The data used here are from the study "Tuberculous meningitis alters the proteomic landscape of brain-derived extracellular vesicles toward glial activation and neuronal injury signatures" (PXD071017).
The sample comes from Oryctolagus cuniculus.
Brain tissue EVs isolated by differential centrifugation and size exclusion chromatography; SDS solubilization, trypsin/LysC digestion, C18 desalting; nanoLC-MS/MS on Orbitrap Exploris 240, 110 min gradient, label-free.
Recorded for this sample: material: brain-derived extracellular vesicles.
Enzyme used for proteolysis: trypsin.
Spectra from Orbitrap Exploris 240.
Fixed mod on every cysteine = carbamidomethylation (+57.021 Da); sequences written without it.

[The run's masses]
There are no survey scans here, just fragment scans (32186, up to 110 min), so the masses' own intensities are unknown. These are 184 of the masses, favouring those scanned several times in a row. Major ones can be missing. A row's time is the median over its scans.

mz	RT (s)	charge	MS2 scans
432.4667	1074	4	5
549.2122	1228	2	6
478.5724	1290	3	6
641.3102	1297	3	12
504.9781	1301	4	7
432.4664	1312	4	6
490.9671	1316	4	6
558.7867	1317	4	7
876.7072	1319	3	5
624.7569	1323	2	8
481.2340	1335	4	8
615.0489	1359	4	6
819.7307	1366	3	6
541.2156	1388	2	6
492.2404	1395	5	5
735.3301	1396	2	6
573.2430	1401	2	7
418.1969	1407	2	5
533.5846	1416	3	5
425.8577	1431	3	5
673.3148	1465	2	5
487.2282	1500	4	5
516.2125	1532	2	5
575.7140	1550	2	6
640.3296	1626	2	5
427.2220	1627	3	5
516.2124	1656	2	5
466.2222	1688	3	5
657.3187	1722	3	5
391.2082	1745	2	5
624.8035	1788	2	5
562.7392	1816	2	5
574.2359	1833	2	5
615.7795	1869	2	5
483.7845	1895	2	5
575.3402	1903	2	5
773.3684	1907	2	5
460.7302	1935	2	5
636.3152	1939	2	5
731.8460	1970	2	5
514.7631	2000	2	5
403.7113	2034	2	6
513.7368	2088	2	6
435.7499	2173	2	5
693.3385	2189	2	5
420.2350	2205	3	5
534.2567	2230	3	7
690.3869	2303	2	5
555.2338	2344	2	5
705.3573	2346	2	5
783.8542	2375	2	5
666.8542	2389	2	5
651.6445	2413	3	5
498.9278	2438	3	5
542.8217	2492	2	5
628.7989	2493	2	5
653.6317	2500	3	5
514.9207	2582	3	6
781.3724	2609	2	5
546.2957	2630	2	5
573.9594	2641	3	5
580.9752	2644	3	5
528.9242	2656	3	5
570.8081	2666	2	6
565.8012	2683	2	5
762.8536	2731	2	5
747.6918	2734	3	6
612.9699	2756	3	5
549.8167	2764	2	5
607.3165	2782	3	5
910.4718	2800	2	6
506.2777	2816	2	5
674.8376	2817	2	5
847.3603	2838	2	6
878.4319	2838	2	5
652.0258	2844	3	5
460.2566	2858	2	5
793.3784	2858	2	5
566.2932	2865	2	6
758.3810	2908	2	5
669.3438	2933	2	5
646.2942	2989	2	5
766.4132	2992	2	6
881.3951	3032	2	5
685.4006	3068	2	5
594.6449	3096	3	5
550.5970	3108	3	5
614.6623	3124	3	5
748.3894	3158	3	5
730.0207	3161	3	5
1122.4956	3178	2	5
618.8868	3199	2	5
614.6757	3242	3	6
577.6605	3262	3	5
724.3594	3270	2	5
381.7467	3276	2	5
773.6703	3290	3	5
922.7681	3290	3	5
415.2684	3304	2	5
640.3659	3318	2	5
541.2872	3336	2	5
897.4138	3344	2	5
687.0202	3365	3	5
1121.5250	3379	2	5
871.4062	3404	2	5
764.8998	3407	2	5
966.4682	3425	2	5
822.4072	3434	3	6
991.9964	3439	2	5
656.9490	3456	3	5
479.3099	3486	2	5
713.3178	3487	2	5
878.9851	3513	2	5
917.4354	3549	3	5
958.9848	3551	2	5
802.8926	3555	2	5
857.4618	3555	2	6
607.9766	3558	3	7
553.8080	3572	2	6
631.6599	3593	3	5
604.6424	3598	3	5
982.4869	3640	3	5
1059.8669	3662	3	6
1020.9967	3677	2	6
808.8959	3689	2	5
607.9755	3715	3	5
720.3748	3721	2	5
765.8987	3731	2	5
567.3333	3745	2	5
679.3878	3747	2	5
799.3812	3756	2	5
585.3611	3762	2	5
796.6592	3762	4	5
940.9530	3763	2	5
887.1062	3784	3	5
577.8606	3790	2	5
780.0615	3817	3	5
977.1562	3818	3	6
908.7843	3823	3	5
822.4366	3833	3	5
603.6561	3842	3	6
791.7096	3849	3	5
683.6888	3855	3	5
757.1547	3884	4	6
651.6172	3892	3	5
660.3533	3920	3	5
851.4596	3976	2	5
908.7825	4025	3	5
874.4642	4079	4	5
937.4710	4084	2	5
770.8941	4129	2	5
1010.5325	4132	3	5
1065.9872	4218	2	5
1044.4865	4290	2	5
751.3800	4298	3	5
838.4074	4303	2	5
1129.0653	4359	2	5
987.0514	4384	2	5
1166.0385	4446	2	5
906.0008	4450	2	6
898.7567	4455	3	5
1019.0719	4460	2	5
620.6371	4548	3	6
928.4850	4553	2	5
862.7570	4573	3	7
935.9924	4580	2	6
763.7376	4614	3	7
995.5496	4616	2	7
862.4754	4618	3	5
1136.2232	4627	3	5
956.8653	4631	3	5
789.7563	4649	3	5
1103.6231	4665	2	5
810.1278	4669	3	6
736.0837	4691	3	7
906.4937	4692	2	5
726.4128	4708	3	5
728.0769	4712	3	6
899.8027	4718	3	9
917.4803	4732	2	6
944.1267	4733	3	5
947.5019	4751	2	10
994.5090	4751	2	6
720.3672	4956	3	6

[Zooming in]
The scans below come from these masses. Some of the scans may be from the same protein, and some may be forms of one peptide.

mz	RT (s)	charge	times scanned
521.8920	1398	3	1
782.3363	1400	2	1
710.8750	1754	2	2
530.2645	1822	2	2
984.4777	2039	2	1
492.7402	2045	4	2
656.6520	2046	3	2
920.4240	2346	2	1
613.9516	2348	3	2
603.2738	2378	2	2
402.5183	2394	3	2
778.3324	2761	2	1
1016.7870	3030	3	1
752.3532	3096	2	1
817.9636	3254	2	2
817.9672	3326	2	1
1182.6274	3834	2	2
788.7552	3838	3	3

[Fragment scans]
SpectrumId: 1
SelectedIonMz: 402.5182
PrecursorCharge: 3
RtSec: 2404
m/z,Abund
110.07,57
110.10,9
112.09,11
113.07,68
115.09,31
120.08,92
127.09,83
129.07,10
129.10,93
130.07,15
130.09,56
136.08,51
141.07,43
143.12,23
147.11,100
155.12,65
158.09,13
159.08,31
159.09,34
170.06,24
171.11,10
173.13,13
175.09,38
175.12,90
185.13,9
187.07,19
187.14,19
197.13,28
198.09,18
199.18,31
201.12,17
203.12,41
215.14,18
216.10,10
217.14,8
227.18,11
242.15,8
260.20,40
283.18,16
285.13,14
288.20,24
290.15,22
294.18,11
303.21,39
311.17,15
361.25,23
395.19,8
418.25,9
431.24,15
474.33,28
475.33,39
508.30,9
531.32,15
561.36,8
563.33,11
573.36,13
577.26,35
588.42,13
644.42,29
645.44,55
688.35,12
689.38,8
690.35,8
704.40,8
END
Assigned peaks: 110.07 = H immonium | 120.08 = F immonium | 129.10 = y(1)-H2O | 130.09 = y(1)-NH3 | 147.11 = y(1) | 159.09 = W immonium | 175.09 = a(2) | 294.18 = y(2) | 431.24 = y(3) | 688.35 = y(5)
Peptide: AMGEEAWHFK, 0.90
Source protein: Neural cell adhesion molecule 1 (NCAM1, G1SQI4)

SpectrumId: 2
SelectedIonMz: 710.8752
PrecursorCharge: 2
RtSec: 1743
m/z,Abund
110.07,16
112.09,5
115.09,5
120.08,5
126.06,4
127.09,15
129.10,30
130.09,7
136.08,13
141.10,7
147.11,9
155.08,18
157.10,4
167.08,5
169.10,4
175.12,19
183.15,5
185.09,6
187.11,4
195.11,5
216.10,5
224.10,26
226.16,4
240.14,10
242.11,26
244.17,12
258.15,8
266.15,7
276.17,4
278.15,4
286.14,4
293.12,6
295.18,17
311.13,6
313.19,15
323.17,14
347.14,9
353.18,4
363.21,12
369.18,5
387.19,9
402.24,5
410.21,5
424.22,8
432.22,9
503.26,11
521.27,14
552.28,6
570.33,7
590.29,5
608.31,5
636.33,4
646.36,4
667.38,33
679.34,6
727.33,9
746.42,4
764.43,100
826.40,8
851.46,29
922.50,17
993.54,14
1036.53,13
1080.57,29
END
Assigned peaks: 127.09 = a(2) | 129.10 = y(1)-H2O | 130.09 = y(1)-NH3 | 141.10 = internal PA-CO | 147.11 = y(1) | 155.08 = b(2) | 157.10 = internal PS-CO | 167.08 = internal PS-H2O | 169.10 = internal PA | 185.09 = internal PS | 187.11 = internal SV | 195.11 = internal PP | 224.10 = b(3)-H2O | 226.16 = y(2)-H2O | 240.14 = internal VSA-H2O | 242.11 = b(3) | 244.17 = y(2) | 258.15 = internal VSA | 266.15 = internal PPA | 323.17 = b(4)-H2O | 353.18 = internal ASPP | 363.21 = internal PPPA | 402.24 = y(4) | 410.21 = b(5)-H2O | 424.22 = internal PPASA | 521.27 = internal PPPASA | 552.28 = b(7)-H2O | 570.33 = y(6) | 667.38 = y(7) | 746.42 = y(8)-H2O | 764.43 = y(8) | 851.46 = y(9) | 922.50 = y(10) | 993.54 = y(11) | 1080.57 = y(12)
Peptide: GPSVSAASPPPASAPK, 0.99
Source protein: Neural cell adhesion molecule 1 (NCAM1, G1SQI4)

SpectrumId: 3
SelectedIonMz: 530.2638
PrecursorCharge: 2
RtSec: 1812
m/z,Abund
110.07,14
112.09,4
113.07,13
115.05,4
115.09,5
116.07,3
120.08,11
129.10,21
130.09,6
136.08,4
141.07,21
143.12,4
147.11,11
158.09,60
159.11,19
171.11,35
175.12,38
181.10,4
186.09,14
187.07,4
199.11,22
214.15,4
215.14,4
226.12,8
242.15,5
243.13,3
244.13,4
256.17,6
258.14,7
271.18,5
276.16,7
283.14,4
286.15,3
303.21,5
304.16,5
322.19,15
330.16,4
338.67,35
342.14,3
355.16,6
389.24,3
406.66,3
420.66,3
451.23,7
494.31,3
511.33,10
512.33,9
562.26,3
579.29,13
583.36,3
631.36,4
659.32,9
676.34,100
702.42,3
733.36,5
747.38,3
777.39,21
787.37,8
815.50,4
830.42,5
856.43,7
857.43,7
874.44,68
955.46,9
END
Assigned peaks: 112.09 = R-NH3 immonium | 120.08 = F immonium | 158.09 = a(2) | 171.11 = internal PT-CO | 175.12 = y(1) | 181.10 = internal PT-H2O | 186.09 = b(2) | 199.11 = internal PT | 226.12 = internal PQ | 283.14 = b(3) | 322.19 = y(2) | 330.16 = y(5)-NH3(2+) | 338.67 = y(5)(2+) | 355.16 = internal PQE | 451.23 = y(3) | 562.26 = y(4)-NH3 | 579.29 = y(4) | 659.32 = y(5)-NH3 | 676.34 = y(5) | 777.39 = y(6) | 856.43 = y(7)-H2O | 874.44 = y(7)
Peptide: NAPTPQEFR, 0.99
Source protein: Neural cell adhesion molecule 1 (NCAM1, G1SQI4)

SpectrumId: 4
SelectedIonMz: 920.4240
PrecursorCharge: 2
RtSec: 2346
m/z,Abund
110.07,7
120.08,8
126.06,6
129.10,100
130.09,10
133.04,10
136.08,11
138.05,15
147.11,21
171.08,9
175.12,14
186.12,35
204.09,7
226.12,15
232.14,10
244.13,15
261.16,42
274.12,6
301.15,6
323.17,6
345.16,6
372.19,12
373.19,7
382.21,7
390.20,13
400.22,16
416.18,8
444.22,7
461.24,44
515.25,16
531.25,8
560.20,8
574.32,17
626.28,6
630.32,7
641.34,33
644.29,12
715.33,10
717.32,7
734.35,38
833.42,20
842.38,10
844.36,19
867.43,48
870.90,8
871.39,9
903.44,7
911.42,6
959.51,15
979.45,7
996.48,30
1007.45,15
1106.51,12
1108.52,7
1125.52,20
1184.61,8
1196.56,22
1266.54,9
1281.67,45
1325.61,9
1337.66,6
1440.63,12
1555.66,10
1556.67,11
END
Assigned peaks: 129.10 = a(2) | 130.09 = y(1)-NH3 | 133.04 = C(cam) immonium | 136.08 = Y immonium | 147.11 = y(1) | 186.12 = internal GK | 244.13 = y(2)-NH3 | 261.16 = y(2) | 274.12 = internal CI | 301.15 = internal GKD | 345.16 = internal CIA | 372.19 = y(3)-H2O | 382.21 = b(4)-H2O | 390.20 = y(3) | 400.22 = b(4) | 416.18 = internal GKDD | 444.22 = y(4)-NH3 | 461.24 = y(4) | 515.25 = b(5) | 574.32 = y(5) | 626.28 = b(6)-H2O | 644.29 = b(6) | 715.33 = b(7) | 717.32 = y(6)-NH3 | 734.35 = y(6) | 833.42 = y(7) | 842.38 = y(14)(2+) | 844.36 = b(8) | 870.90 = y(15)(2+) | 871.39 = y(15)(2+) 13C | 911.42 = precursor-H2O(2+) | 979.45 = y(8)-NH3 | 996.48 = y(8) | 1007.45 = b(9) | 1106.51 = b(10) | 1125.52 = y(9) | 1196.56 = y(10) | 1266.54 = b(11) | 1325.61 = y(11) | 1440.63 = y(12) | 1555.66 = y(13) | 1556.67 = y(13) 13C
Peptide: VGKDDEAEYVCIAENK, 0.99
Source protein: Neural cell adhesion molecule 1 (NCAM1, G1SQI4)

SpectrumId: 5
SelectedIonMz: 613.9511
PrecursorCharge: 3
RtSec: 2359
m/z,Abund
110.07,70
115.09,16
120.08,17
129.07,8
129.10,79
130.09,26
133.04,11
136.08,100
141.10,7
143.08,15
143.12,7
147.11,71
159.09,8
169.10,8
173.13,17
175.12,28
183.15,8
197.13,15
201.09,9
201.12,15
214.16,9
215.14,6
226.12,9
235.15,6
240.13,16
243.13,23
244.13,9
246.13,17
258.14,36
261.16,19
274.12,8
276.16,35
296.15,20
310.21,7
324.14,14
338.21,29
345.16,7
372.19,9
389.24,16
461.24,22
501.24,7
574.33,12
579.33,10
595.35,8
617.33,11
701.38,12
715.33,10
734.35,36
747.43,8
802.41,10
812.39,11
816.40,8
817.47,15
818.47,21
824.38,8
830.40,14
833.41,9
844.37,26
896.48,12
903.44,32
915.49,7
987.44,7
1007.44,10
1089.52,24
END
Same neutral mass as scan 4, at another charge and at about the same time. The peaks in common include scan 4's b(7), b(8), b(9), y(1), y(2), y(4), y(5) and y(6).
Assigned peaks: 129.10 = a(2) | 130.09 = y(1)-NH3 | 133.04 = C(cam) immonium | 136.08 = Y immonium | 147.11 = y(1) | 244.13 = y(2)-NH3 | 261.16 = y(2) | 345.16 = internal CIA | 372.19 = y(3)-H2O | 461.24 = y(4) | 574.33 = y(5) | 715.33 = b(7) | 734.35 = y(6) | 816.40 = y(7)-NH3 | 844.37 = b(8) | 1007.44 = b(9)
Peptide: VGKDDEAEYVCIAENK, 0.99
Source protein: Neural cell adhesion molecule 1 (NCAM1, G1SQI4)

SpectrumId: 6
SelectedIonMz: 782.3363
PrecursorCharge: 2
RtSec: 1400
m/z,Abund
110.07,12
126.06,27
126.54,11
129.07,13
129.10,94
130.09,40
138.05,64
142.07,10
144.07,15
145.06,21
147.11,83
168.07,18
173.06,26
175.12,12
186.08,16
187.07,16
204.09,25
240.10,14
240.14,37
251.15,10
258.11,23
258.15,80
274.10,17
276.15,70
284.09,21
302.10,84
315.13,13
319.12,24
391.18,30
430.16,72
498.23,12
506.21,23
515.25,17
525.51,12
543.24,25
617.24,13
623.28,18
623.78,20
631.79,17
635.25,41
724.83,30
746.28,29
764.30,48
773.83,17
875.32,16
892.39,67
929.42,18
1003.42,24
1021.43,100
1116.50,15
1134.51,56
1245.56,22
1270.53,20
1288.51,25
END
Assigned peaks: 129.10 = y(1)-H2O | 130.09 = y(1)-NH3 | 145.06 = a(2) | 147.11 = y(1) | 173.06 = b(2) | 187.07 = internal GE | 258.11 = internal EQ | 258.15 = y(2)-H2O | 274.10 = a(3) | 276.15 = y(2) | 284.09 = b(3)-H2O | 302.10 = b(3) | 315.13 = internal GEQ | 391.18 = y(3) | 430.16 = b(4) | 506.21 = y(4) | 515.25 = a(5) | 543.24 = b(5) | 617.24 = y(5)-H2O | 623.28 = y(10)-NH3(2+) | 623.78 = y(10)-NH3(2+) 13C | 631.79 = y(10)(2+) | 635.25 = y(5) | 724.83 = y(12)(2+) | 746.28 = y(6)-H2O | 764.30 = y(6) | 773.83 = precursor-NH3(2+) | 892.39 = y(7) | 929.42 = b(8) | 1003.42 = y(8)-H2O | 1021.43 = y(8) | 1116.50 = y(9)-H2O | 1134.51 = y(9) | 1245.56 = y(10)-NH3 | 1270.53 = b(11)-H2O | 1288.51 = b(11)
Peptide: DGEQIEKEEDDEK, 0.99
Source protein: Neural cell adhesion molecule 1 (NCAM1, G1SQI4)

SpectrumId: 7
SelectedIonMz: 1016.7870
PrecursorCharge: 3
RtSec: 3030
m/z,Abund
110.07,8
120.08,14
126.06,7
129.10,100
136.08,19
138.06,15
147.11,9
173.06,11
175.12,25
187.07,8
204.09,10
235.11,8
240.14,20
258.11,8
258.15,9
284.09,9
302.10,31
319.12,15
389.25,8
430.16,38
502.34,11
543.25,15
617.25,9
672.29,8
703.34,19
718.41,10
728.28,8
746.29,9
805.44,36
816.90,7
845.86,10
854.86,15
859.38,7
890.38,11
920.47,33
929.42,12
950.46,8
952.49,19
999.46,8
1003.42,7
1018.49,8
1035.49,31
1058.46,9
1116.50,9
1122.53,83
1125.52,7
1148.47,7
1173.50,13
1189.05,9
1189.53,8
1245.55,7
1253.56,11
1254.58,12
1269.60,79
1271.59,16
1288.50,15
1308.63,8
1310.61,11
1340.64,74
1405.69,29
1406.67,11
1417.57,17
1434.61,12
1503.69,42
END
Against scan 6, the neutral mass is about 1484.68 Da heavier. Shared peaks include that scan's b(2), b(3), b(4), b(5), b(8) and b(11).
Assigned peaks: 120.08 = F immonium | 136.08 = Y immonium | 173.06 = b(2) | 175.12 = y(1) | 187.07 = internal GE | 235.11 = internal YA | 240.14 = internal EK-H2O | 258.11 = internal EQ | 258.15 = internal EK | 284.09 = b(3)-H2O | 302.10 = b(3) | 389.25 = y(3) | 430.16 = b(4) | 502.34 = y(4) | 543.25 = b(5) | 672.29 = b(6) | 718.41 = y(6) | 805.44 = y(7) | 845.86 = b(14)-H2O(2+) | 854.86 = b(14)(2+) | 890.38 = b(15)(2+) | 920.47 = y(8) | 929.42 = b(8) | 1018.49 = y(9)-NH3 | 1035.49 = y(9) | 1058.46 = b(9) | 1116.50 = y(19)-NH3(2+) | 1122.53 = y(10) | 1173.50 = b(10) | 1189.05 = y(20)(2+) | 1253.56 = y(21)(2+) | 1269.60 = y(11) | 1288.50 = b(11) | 1340.64 = y(12) | 1417.57 = b(12) | 1503.69 = y(13)
Peptide: DGEQIEKEEDDEKYAFSDDSSELTIR, 0.99
Source protein: Neural cell adhesion molecule 1 (NCAM1, G1SQI4)

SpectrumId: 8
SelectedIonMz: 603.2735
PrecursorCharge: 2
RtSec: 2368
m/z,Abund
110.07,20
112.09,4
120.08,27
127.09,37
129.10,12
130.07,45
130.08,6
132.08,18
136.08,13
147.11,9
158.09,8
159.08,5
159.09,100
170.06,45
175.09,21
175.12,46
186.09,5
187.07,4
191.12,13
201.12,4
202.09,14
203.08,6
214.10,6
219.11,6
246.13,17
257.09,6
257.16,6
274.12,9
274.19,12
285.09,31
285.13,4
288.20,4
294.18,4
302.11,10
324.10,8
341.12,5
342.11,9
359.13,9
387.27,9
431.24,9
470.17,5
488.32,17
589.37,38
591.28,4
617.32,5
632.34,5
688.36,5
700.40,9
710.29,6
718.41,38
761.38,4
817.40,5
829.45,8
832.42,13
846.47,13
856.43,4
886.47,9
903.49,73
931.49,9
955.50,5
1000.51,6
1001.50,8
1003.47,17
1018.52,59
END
Same neutral mass as scan 1, in a different charge state. Recurring here: scan 1's y(1), y(2), y(3) and y(5).
Assigned peaks: 110.07 = H immonium | 120.08 = F immonium | 129.10 = y(1)-H2O | 130.08 = y(1)-NH3 | 147.11 = y(1) | 159.09 = W immonium | 175.09 = a(2) | 203.08 = b(2) | 294.18 = y(2) | 431.24 = y(3) | 617.32 = y(4) | 688.36 = y(5) | 817.40 = y(6) | 1003.47 = y(8)
Peptide: AMGEEAWHFK, 0.99
Source protein: Neural cell adhesion molecule 1 (NCAM1, G1SQI4)
Likely also present: WDGQETTLVR (2+), giving 175.12 = y(1) | 274.19 = y(2) | 302.11 = b(2) | 359.13 = b(3) | 387.27 = y(3) | 488.32 = y(4) | 589.37 = y(5) | 718.41 = y(6) | 846.47 = y(7) | 903.49 = y(8) | 1018.52 = y(9)

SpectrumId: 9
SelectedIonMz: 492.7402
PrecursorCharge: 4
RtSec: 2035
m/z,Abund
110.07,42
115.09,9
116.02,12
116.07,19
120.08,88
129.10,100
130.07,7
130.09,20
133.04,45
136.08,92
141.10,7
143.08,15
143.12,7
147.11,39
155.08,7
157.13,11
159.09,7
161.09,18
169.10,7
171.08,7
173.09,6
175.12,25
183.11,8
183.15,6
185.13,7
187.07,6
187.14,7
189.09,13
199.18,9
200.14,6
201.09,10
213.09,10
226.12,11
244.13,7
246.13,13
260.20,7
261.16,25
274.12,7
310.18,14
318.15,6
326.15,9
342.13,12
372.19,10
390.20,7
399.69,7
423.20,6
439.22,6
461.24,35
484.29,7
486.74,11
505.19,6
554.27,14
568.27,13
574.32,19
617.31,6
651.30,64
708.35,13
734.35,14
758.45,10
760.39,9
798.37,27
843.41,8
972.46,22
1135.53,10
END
Relative to scan 4, this peptide measures about 128.10 Da heavier. Shared peaks include that scan's y(1), y(2), y(3), y(4), y(5) and y(6). Shifted by that mass: scan 4's b(8) to 972.46 (b(9) here), b(9) to 1135.53 (b(10) here).
Assigned peaks: 129.10 = y(1)-H2O | 130.09 = y(1)-NH3 | 133.04 = C(cam) immonium | 136.08 = Y immonium | 147.11 = y(1) | 244.13 = y(2)-NH3 | 261.16 = y(2) | 372.19 = y(3)-H2O | 390.20 = y(3) | 461.24 = y(4) | 486.74 = b(9)(2+) | 554.27 = y(9)-H2O(2+) | 568.27 = b(10)(2+) | 574.32 = y(5) | 734.35 = y(6) | 972.46 = b(9) | 1135.53 = b(10)
Peptide: KVGKDDEAEYVCIAENK, 0.99
Source protein: Neural cell adhesion molecule 1 (NCAM1, G1SQI4)

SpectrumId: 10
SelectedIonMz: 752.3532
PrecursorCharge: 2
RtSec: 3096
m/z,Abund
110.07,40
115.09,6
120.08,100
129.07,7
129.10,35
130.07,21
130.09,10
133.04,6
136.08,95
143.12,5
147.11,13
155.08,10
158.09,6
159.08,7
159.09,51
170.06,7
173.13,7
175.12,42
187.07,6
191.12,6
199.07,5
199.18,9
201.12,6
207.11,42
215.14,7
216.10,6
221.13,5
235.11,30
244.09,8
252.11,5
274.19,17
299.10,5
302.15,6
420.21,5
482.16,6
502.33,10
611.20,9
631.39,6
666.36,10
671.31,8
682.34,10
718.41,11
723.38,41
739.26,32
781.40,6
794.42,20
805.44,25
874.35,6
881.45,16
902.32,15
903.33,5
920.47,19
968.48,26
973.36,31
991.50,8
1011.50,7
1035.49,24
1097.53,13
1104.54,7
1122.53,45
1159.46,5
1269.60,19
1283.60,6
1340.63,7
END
Compared with scan 7, the neutral mass is about 1544.65 Da lighter. Shared peaks include scan 7's y(4), y(6), y(7), y(8), y(9), y(10), y(11) and y(12).
Assigned peaks: 120.08 = F immonium | 136.08 = Y immonium | 158.09 = y(1)-NH3 | 175.12 = y(1) | 207.11 = a(2) | 215.14 = internal LT | 235.11 = b(2) | 502.33 = y(4) | 718.41 = y(6) | 805.44 = y(7) | 920.47 = y(8) | 1035.49 = y(9) | 1122.53 = y(10) | 1269.60 = y(11) | 1340.63 = y(12)
Peptide: YAFSDDSSELTIR, 0.99
Source protein: Neural cell adhesion molecule 1 (NCAM1, G1SQI4)

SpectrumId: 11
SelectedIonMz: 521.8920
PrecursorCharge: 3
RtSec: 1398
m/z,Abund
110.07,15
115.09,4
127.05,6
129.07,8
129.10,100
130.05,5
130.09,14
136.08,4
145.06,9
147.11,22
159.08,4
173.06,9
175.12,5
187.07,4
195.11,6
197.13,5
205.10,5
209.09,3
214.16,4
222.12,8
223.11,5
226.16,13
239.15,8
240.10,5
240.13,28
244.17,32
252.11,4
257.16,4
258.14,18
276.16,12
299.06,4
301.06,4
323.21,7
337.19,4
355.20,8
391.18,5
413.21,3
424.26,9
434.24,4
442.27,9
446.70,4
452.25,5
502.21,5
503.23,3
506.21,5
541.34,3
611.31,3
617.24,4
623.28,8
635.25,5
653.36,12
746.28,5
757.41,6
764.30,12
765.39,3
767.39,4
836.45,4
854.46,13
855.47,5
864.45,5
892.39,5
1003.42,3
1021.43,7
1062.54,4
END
The same neutral mass as scan 6, at another charge and at about the same time. The peaks in common include scan 6's y(1), y(2), y(3), y(4), y(5), y(6), y(7) and y(8).
Assigned peaks: 129.10 = y(1)-H2O | 130.09 = y(1)-NH3 | 145.06 = a(2) | 147.11 = y(1) | 173.06 = b(2) | 258.14 = y(2)-H2O | 276.16 = y(2) | 391.18 = y(3) | 446.70 = y(7)(2+) | 502.21 = y(8)-H2O(2+) | 506.21 = y(4) | 617.24 = y(5)-H2O | 623.28 = y(10)-NH3(2+) | 635.25 = y(5) | 746.28 = y(6)-H2O | 764.30 = y(6) | 892.39 = y(7) | 1003.42 = y(8)-H2O | 1021.43 = y(8)
Peptide: DGEQIEKEEDDEK, 0.99
Source protein: Neural cell adhesion molecule 1 (NCAM1, G1SQI4)
Likely also present: KQPPKEPSEVPTPK (3+), giving 244.17 = y(2) | 257.16 = b(2) | 442.27 = y(4) | 541.34 = y(5) | 757.41 = y(7) | 854.46 = y(8)

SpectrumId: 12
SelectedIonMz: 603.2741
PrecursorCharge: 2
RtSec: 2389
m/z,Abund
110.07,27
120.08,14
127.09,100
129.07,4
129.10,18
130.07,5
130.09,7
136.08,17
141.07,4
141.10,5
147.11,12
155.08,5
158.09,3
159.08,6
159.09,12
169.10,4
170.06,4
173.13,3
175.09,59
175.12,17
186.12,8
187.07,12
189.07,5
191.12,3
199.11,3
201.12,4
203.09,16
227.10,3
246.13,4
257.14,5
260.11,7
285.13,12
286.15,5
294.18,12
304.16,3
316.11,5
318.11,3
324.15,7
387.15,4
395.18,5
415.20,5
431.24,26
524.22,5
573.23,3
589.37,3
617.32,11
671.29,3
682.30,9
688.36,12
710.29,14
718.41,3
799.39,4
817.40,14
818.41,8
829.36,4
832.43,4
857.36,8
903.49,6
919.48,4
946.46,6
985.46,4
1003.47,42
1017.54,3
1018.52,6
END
The same neutral mass as scan 1, at another charge and at about the same time. The peaks in common include scan 1's y(1), y(2), y(3) and y(5).
Assigned peaks: 110.07 = H immonium | 120.08 = F immonium | 129.10 = y(1)-H2O | 130.09 = y(1)-NH3 | 147.11 = y(1) | 159.08 = internal GE-CO | 159.09 = W immonium | 175.09 = a(2) | 187.07 = internal GE | 189.07 = internal MG | 203.09 = b(2) | 257.14 = internal HF-CO | 260.11 = b(3) | 285.13 = internal HF | 294.18 = y(2) | 316.11 = internal GEE | 318.11 = internal MGE | 324.15 = internal WH | 387.15 = internal GEEA | 395.18 = internal AWH | 431.24 = y(3) | 524.22 = internal EAWH | 617.32 = y(4) | 688.36 = y(5) | 799.39 = y(6)-H2O | 817.40 = y(6) | 985.46 = y(8)-H2O | 1003.47 = y(8)
Peptide: AMGEEAWHFK, 0.99
Source protein: Neural cell adhesion molecule 1 (NCAM1, G1SQI4)
Likely also present: WDGQETTLVR (2+), giving 175.12 = y(1) | 589.37 = y(5) | 718.41 = y(6) | 903.49 = y(8) | 1018.52 = y(9)

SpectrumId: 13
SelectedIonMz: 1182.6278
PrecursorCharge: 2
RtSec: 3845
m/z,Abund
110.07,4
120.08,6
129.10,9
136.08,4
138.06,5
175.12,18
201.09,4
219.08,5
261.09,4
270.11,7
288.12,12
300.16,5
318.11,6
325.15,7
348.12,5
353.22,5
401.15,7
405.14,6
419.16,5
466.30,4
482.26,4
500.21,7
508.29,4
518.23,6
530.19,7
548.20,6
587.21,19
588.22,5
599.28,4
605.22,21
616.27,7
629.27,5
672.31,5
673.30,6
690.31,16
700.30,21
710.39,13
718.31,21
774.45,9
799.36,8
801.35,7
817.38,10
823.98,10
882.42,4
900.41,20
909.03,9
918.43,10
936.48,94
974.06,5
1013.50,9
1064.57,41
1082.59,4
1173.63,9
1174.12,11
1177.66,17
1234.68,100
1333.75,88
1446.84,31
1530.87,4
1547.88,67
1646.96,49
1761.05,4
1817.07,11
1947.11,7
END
Assigned peaks: 136.08 = Y immonium | 175.12 = y(1) | 201.09 = b(2) | 219.08 = internal SM | 261.09 = internal ME | 270.11 = b(3)-H2O | 288.12 = b(3) | 300.16 = internal EGI | 348.12 = internal SME | 401.15 = b(4)-H2O | 405.14 = internal SMEG | 419.16 = b(4) | 508.29 = y(4) | 530.19 = b(5)-H2O | 548.20 = b(5) | 587.21 = b(6)-H2O | 605.22 = b(6) | 690.31 = a(7) | 700.30 = b(7)-H2O | 710.39 = y(6) | 718.31 = b(7) | 774.45 = y(14)(2+) | 799.36 = b(8)-H2O | 817.38 = b(8) | 823.98 = y(15)(2+) | 900.41 = b(9)-H2O | 909.03 = y(17)(2+) | 918.43 = b(9) | 936.48 = y(8) | 1013.50 = b(10)-H2O | 1064.57 = y(9) | 1082.59 = y(20)(2+) | 1173.63 = precursor-H2O(2+) | 1174.12 = precursor-NH3(2+) | 1177.66 = y(10) | 1234.68 = y(11) | 1333.75 = y(12) | 1446.84 = y(13) | 1530.87 = y(14)-NH3 | 1547.88 = y(14) | 1646.96 = y(15) | 1817.07 = y(17)
Peptide: EASMEGIVTIVGLKPETTYAVR, 0.99
Source protein: Neural cell adhesion molecule 1 (NCAM1, G1SQI4)

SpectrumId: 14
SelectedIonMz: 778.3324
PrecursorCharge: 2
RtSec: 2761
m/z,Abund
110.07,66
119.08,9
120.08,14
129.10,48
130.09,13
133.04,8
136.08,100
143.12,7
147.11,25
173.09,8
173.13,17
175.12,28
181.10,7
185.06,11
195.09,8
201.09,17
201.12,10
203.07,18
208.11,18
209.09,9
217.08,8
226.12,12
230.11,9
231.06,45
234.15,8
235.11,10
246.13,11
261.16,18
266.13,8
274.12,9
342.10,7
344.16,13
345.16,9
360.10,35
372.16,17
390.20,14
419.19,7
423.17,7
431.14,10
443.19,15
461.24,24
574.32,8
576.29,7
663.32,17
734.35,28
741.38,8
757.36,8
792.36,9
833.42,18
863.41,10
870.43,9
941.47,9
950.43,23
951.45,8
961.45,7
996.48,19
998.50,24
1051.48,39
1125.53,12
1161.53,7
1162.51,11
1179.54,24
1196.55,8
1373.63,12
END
Relative to scan 5, this peptide measures about 284.18 Da lighter. Shared peaks include that scan's y(1), y(2), y(4), y(5) and y(6). Moved by the same mass: scan 5's b(7) to 431.14 (b(4) here).
Assigned peaks: 129.10 = y(1)-H2O | 130.09 = y(1)-NH3 | 133.04 = C(cam) immonium | 136.08 = Y immonium | 147.11 = y(1) | 173.09 = internal EA-CO | 201.09 = internal EA | 203.07 = a(2) | 231.06 = b(2) | 246.13 = internal CI-CO | 261.16 = y(2) | 274.12 = internal CI | 342.10 = b(3)-H2O | 345.16 = internal CIA | 360.10 = b(3) | 390.20 = y(3) | 423.17 = internal YVC | 431.14 = b(4) | 461.24 = y(4) | 574.32 = y(5) | 734.35 = y(6) | 833.42 = y(7) | 996.48 = y(8) | 1125.53 = y(9) | 1179.54 = y(10)-NH3
Peptide: DDEAEYVCIAENK, 0.99
Source protein: Neural cell adhesion molecule 1 (NCAM1, G1SQI4)
Likely also present: QPYAVSELAGHQTSAESWGTGR (3+), giving 175.12 = y(1) | 226.12 = b(2) | 576.29 = y(5) | 792.36 = y(7) | 863.41 = y(8) | 950.43 = y(9) | 1051.48 = y(10) | 1373.63 = y(13)

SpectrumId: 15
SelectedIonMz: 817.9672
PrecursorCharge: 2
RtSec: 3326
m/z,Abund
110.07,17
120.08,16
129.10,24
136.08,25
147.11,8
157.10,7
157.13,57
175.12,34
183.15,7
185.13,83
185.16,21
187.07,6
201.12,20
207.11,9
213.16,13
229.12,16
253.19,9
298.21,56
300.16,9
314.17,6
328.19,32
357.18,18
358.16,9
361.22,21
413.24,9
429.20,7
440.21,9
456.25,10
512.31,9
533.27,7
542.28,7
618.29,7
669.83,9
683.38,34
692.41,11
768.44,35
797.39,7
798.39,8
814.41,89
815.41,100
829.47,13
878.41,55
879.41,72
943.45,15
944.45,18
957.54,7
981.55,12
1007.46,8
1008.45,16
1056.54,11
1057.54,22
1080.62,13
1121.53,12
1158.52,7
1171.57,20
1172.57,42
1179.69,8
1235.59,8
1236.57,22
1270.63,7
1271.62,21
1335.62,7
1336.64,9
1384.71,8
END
Assigned peaks: 175.12 = y(1) | 201.12 = a(2) | 229.12 = b(2) | 357.18 = b(3) | 456.25 = b(4) | 981.55 = y(9) | 1080.62 = y(10) | 1179.69 = y(11)
Peptide: DIQVVVNVPPTVQAR, 0.90
Source protein: Neural cell adhesion molecule 1 (NCAM1, G1SQI4)
Likely also present: AILVDLEPGTM[+15.9949]DSVR (2+), giving 185.13 = b(2) | 298.21 = b(3) | 361.22 = y(3) | 512.31 = b(5) | 878.41 = y(8) | 1271.62 = b(12)

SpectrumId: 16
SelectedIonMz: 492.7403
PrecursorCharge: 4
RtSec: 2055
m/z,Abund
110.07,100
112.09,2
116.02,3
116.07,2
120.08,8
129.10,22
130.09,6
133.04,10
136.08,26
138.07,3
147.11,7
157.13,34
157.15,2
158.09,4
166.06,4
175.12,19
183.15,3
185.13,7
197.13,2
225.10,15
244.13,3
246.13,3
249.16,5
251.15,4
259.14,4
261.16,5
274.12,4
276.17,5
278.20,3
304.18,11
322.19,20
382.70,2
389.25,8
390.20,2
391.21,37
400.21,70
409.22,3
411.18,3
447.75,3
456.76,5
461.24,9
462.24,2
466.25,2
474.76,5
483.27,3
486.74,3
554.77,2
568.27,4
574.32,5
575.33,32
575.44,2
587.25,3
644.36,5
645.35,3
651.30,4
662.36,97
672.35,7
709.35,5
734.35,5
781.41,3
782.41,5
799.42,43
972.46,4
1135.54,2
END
The same neutral mass and time as scan 9, whose b(9)(2+), b(10), b(10)(2+), y(2), y(3), y(4), y(5) and y(6) are here too. So it is probably the same peptide, though this scan can't settle it alone.
Assigned peaks: none made
Peptide: not identified
Seems to contain ions of: AIHSWLTR (2+), giving 175.12 = y(1) | 185.13 = b(2) | 276.17 = y(2) | 322.19 = b(3) | 389.25 = y(3) | 409.22 = b(4) | 575.33 = y(4) | 662.36 = y(5) | 799.42 = y(6)

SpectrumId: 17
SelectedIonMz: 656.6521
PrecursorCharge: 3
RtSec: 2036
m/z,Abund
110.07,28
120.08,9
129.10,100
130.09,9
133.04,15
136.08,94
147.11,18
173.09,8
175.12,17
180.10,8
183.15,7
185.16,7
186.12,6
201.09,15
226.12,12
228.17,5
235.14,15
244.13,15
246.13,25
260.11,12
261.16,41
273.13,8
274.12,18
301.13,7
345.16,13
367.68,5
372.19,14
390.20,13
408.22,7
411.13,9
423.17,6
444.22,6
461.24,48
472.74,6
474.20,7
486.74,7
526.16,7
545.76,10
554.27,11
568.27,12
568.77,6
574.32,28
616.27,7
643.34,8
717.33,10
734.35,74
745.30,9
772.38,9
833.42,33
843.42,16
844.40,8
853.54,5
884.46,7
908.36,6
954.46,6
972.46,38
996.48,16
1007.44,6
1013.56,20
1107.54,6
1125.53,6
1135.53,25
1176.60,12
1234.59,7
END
Same neutral mass as scan 9, at another charge and at about the same time. Shared peaks include scan 9's b(10), b(10)(2+), y(1), y(2), y(3), y(4), y(5) and y(6).
Assigned peaks: 129.10 = y(1)-H2O | 130.09 = y(1)-NH3 | 133.04 = C(cam) immonium | 136.08 = Y immonium | 147.11 = y(1) | 173.09 = internal EA-CO | 186.12 = internal GK | 201.09 = internal EA | 228.17 = b(2) | 244.13 = y(2)-NH3 | 246.13 = internal CI-CO | 260.11 = internal VC | 261.16 = y(2) | 274.12 = internal CI | 345.16 = internal CIA | 367.68 = y(6)(2+) | 372.19 = y(3)-H2O | 390.20 = y(3) | 423.17 = internal YVC | 461.24 = y(4) | 474.20 = internal CIAE | 486.74 = b(9)(2+) | 568.27 = b(10)(2+) | 574.32 = y(5) | 643.34 = b(6) | 717.33 = y(6)-NH3 | 734.35 = y(6) | 772.38 = b(7) | 833.42 = y(7) | 843.42 = b(8) | 954.46 = b(9)-H2O | 972.46 = b(9) | 996.48 = y(8) | 1107.54 = a(10) | 1125.53 = y(9) | 1135.53 = b(10) | 1234.59 = b(11)
Peptide: KVGKDDEAEYVCIAENK, 0.99
Source protein: Neural cell adhesion molecule 1 (NCAM1, G1SQI4)

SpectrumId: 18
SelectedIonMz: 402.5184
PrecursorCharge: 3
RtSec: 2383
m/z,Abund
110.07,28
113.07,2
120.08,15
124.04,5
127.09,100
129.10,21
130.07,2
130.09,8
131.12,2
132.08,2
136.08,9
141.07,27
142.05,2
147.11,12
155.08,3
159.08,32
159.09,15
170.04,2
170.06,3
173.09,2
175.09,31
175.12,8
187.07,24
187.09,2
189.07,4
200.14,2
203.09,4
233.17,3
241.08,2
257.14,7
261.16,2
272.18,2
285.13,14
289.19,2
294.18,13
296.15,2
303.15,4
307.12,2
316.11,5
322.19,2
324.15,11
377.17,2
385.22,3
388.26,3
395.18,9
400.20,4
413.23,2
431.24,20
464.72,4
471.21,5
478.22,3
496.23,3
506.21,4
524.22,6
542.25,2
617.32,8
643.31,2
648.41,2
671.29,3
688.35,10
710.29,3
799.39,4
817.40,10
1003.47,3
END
Same neutral mass as scan 12, in a different charge state and at about the same time. The peaks in common include scan 12's b(2), y(1), y(2), y(3), y(4), y(5), y(6) and y(8).
Assigned peaks: 110.07 = H immonium | 120.08 = F immonium | 129.10 = y(1)-H2O | 130.09 = y(1)-NH3 | 147.11 = y(1) | 159.09 = W immonium | 175.09 = a(2) | 203.09 = b(2) | 294.18 = y(2) | 316.11 = internal GEE | 395.18 = internal AWH | 400.20 = y(6)-H2O(2+) | 413.23 = y(3)-H2O | 431.24 = y(3) | 464.72 = y(7)-H2O(2+) | 471.21 = internal WHF | 524.22 = internal EAWH | 542.25 = internal AWHF | 617.32 = y(4) | 688.35 = y(5) | 799.39 = y(6)-H2O | 817.40 = y(6) | 1003.47 = y(8)
Peptide: AMGEEAWHFK, 0.99
Source protein: Neural cell adhesion molecule 1 (NCAM1, G1SQI4)

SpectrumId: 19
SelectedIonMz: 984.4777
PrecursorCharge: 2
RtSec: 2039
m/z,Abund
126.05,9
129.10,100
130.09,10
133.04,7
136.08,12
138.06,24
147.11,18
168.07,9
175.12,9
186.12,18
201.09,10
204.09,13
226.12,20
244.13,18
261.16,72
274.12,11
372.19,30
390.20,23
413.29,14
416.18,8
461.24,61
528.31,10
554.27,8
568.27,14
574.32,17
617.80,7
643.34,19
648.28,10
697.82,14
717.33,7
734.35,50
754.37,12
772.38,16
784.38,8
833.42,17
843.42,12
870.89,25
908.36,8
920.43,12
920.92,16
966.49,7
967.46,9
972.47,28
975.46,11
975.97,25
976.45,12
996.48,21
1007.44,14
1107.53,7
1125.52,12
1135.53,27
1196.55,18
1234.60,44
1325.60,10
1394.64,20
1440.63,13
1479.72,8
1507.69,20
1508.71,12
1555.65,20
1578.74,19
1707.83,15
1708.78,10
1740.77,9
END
The same neutral mass as scan 17, in a different charge state and at about the same time. Shared peaks include that scan's y(2), y(3), y(4), y(5), y(6), y(7), y(8) and y(9).
Assigned peaks: 129.10 = y(1)-H2O | 130.09 = y(1)-NH3 | 133.04 = C(cam) immonium | 136.08 = Y immonium | 147.11 = y(1) | 186.12 = internal GK | 201.09 = internal EA | 244.13 = y(2)-NH3 | 261.16 = y(2) | 274.12 = internal CI | 372.19 = y(3)-H2O | 390.20 = y(3) | 413.29 = b(4) | 416.18 = internal GKDD | 461.24 = y(4) | 528.31 = b(5) | 554.27 = y(9)-H2O(2+) | 568.27 = b(10)(2+) | 574.32 = y(5) | 617.80 = b(11)(2+) | 643.34 = b(6) | 697.82 = b(12)(2+) | 717.33 = y(6)-NH3 | 734.35 = y(6) | 754.37 = b(13)(2+) | 772.38 = b(7) | 833.42 = y(7) | 843.42 = b(8) | 870.89 = y(15)(2+) | 920.43 = y(16)(2+) | 920.92 = y(16)(2+) 13C | 972.47 = b(9) | 975.46 = precursor-H2O(2+) | 975.97 = precursor-NH3(2+) | 996.48 = y(8) | 1107.53 = y(9)-H2O | 1125.52 = y(9) | 1135.53 = b(10) | 1196.55 = y(10) | 1234.60 = b(11) | 1325.60 = y(11) | 1394.64 = b(12) | 1440.63 = y(12) | 1479.72 = a(13) | 1507.69 = b(13) | 1555.65 = y(13) | 1578.74 = b(14) | 1740.77 = y(15)
Peptide: KVGKDDEAEYVCIAENK, 0.99
Source protein: Neural cell adhesion molecule 1 (NCAM1, G1SQI4)

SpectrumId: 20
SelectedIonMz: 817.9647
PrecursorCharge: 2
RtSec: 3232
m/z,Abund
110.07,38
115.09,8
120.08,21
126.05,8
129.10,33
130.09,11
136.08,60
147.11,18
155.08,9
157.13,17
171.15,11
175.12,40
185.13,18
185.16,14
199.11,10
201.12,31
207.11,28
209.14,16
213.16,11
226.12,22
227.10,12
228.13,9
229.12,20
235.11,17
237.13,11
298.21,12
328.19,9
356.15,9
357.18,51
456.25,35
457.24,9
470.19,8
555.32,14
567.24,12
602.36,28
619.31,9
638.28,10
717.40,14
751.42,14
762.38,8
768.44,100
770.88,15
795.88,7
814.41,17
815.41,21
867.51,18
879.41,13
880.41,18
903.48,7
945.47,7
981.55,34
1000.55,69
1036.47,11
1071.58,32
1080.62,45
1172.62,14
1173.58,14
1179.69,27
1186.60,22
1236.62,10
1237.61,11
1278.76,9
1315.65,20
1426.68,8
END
The same precursor as scan 15, but 2 min earlier. Shared peaks include scan 15's b(2), b(3), b(4), y(1), y(9), y(10) and y(11).
Assigned peaks: 175.12 = y(1) | 201.12 = a(2) | 229.12 = b(2) | 298.21 = internal VVV | 357.18 = b(3) | 456.25 = b(4) | 555.32 = b(5) | 751.42 = y(7)-NH3 | 768.44 = b(7) | 867.51 = b(8) | 981.55 = y(9) | 1080.62 = y(10) | 1179.69 = y(11) | 1278.76 = y(12)
Peptide: DIQVVVNVPPTVQAR, 0.99
Source protein: Neural cell adhesion molecule 1 (NCAM1, G1SQI4)

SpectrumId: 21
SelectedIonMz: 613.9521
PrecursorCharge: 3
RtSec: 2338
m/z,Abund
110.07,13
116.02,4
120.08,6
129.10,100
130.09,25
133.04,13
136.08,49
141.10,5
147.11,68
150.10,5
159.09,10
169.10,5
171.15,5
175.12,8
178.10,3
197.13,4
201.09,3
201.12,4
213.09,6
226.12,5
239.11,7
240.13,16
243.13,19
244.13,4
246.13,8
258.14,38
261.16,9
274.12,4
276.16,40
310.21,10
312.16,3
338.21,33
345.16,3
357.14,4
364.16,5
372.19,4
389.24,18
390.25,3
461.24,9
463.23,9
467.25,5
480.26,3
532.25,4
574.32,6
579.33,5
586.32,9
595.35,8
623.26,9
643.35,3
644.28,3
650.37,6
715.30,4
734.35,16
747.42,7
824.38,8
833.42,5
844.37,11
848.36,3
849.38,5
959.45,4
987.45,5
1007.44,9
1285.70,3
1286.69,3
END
Same neutral mass as scan 4, at another charge and at about the same time. Recurring here: that scan's b(8), b(9), y(1), y(2), y(4), y(5), y(6) and y(7).
Assigned peaks: 129.10 = a(2) | 130.09 = y(1)-NH3 | 133.04 = C(cam) immonium | 136.08 = Y immonium | 147.11 = y(1) | 201.09 = internal EA | 244.13 = y(2)-NH3 | 246.13 = internal CI-CO | 261.16 = y(2) | 274.12 = internal CI | 345.16 = internal CIA | 372.19 = y(3)-H2O | 461.24 = y(4) | 574.32 = y(5) | 734.35 = y(6) | 833.42 = y(7) | 844.37 = b(8) | 1007.44 = b(9)
Peptide: VGKDDEAEYVCIAENK, 0.99
Source protein: Neural cell adhesion molecule 1 (NCAM1, G1SQI4)

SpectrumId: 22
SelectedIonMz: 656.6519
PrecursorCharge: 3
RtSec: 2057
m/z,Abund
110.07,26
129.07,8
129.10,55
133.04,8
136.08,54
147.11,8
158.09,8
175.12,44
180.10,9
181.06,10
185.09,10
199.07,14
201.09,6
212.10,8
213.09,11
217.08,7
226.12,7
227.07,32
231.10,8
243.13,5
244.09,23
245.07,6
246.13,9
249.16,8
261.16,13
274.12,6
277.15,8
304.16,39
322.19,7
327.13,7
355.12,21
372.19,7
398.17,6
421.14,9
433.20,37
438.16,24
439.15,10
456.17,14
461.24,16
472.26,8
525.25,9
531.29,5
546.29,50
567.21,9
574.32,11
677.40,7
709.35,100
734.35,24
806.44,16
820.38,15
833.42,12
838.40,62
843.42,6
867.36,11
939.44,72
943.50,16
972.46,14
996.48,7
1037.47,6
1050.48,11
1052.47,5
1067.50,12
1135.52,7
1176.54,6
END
Same precursor as scan 17 and at about the same time. Recurring here: that scan's b(10), y(1), y(2), y(4), y(5), y(6), y(7) and y(8).
Assigned peaks: 129.10 = y(1)-H2O | 133.04 = C(cam) immonium | 136.08 = Y immonium | 147.11 = y(1) | 261.16 = y(2) | 372.19 = y(3)-H2O | 461.24 = y(4) | 574.32 = y(5) | 734.35 = y(6) | 833.42 = y(7) | 843.42 = b(8) | 972.46 = b(9) | 996.48 = y(8) | 1135.52 = b(10)
Peptide: KVGKDDEAEYVCIAENK, 0.99
Source protein: Neural cell adhesion molecule 1 (NCAM1, G1SQI4)
Likely also present: EDQTEYLEER (2+), giving 175.12 = y(1) | 304.16 = y(2) | 433.20 = y(3) | 546.29 = y(4) | 709.35 = y(5) | 838.40 = y(6) | 939.44 = y(7) | 1067.50 = y(8)

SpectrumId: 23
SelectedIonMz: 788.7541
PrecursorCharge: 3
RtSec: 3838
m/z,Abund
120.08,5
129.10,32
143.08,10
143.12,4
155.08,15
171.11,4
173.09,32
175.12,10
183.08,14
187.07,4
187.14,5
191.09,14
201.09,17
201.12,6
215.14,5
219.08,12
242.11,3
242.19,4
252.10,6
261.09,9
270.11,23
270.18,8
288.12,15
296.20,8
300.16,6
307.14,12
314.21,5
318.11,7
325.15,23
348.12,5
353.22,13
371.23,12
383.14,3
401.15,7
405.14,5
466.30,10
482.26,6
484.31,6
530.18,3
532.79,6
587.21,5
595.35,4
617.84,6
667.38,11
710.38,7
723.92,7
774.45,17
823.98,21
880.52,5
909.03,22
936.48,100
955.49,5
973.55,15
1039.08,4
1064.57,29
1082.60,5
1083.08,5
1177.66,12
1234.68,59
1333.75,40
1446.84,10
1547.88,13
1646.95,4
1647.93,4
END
The same neutral mass as scan 13, at another charge and at about the same time. Recurring here: that scan's y(12), y(13), y(14), y(14)(2+), y(15), y(15)(2+), y(17)(2+) and y(20)(2+).
Assigned peaks: 143.12 = internal GI-CO | 171.11 = internal GI | 173.09 = a(2) | 175.12 = y(1) | 183.08 = b(2)-H2O | 187.07 = internal EG | 187.14 = internal TI-CO | 191.09 = internal SM-CO | 201.09 = b(2) | 201.12 = internal VT | 215.14 = internal TI | 219.08 = internal SM | 242.19 = internal LK | 261.09 = internal ME | 270.11 = b(3)-H2O | 270.18 = internal GIV | 288.12 = b(3) | 296.20 = internal IVT-H2O | 300.16 = internal EGI | 314.21 = internal IVT | 318.11 = internal MEG | 348.12 = internal SME | 371.23 = internal GIVT | 401.15 = b(4)-H2O | 405.14 = internal SMEG | 532.79 = y(9)(2+) | 587.21 = b(6)-H2O | 617.84 = y(11)(2+) | 667.38 = y(12)(2+) | 710.38 = y(6) | 723.92 = y(13)(2+) | 774.45 = y(14)(2+) | 823.98 = y(15)(2+) | 880.52 = y(16)(2+) | 909.03 = y(17)(2+) | 936.48 = y(8) | 973.55 = y(18)(2+) | 1039.08 = y(19)(2+) | 1064.57 = y(9) | 1082.60 = y(20)(2+) | 1177.66 = y(10) | 1234.68 = y(11) | 1333.75 = y(12) | 1446.84 = y(13) | 1547.88 = y(14) | 1646.95 = y(15)
Peptide: EASMEGIVTIVGLKPETTYAVR, 0.99
Source protein: Neural cell adhesion molecule 1 (NCAM1, G1SQI4)

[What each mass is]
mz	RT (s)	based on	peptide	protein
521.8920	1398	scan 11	DGEQIEKEEDDEK	NCAM1
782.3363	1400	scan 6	DGEQIEKEEDDEK	NCAM1
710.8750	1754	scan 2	GPSVSAASPPPASAPK	NCAM1
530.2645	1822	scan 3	NAPTPQEFR	NCAM1
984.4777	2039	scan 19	KVGKDDEAEYVCIAENK	NCAM1
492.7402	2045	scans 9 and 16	KVGKDDEAEYVCIAENK	NCAM1
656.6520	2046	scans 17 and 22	KVGKDDEAEYVCIAENK	NCAM1
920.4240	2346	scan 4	VGKDDEAEYVCIAENK	NCAM1
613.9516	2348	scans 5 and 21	VGKDDEAEYVCIAENK	NCAM1
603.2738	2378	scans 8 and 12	AMGEEAWHFK	NCAM1
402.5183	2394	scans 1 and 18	AMGEEAWHFK	NCAM1
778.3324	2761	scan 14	DDEAEYVCIAENK	NCAM1
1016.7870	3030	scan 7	DGEQIEKEEDDEKYAFSDDSSELTIR	NCAM1
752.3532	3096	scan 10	YAFSDDSSELTIR	NCAM1
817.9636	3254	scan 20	DIQVVVNVPPTVQAR	NCAM1
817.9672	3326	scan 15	DIQVVVNVPPTVQAR	NCAM1
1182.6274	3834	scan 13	EASMEGIVTIVGLKPETTYAVR	NCAM1
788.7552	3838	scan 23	EASMEGIVTIVGLKPETTYAVR	NCAM1

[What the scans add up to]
- Scans 1, 2, 3, 4, 5, 6, 7, 8, 9, 10, 11, 12, 13, 14, 15, 17, 18, 19, 20, 21, 22 and 23: 11 peptides of Neural cell adhesion molecule 1 (NCAM1, G1SQI4). These scans cover residues 120-128, 201-215, 248-290, 547-556, 562-583 and 887-902 of its 1121 residues.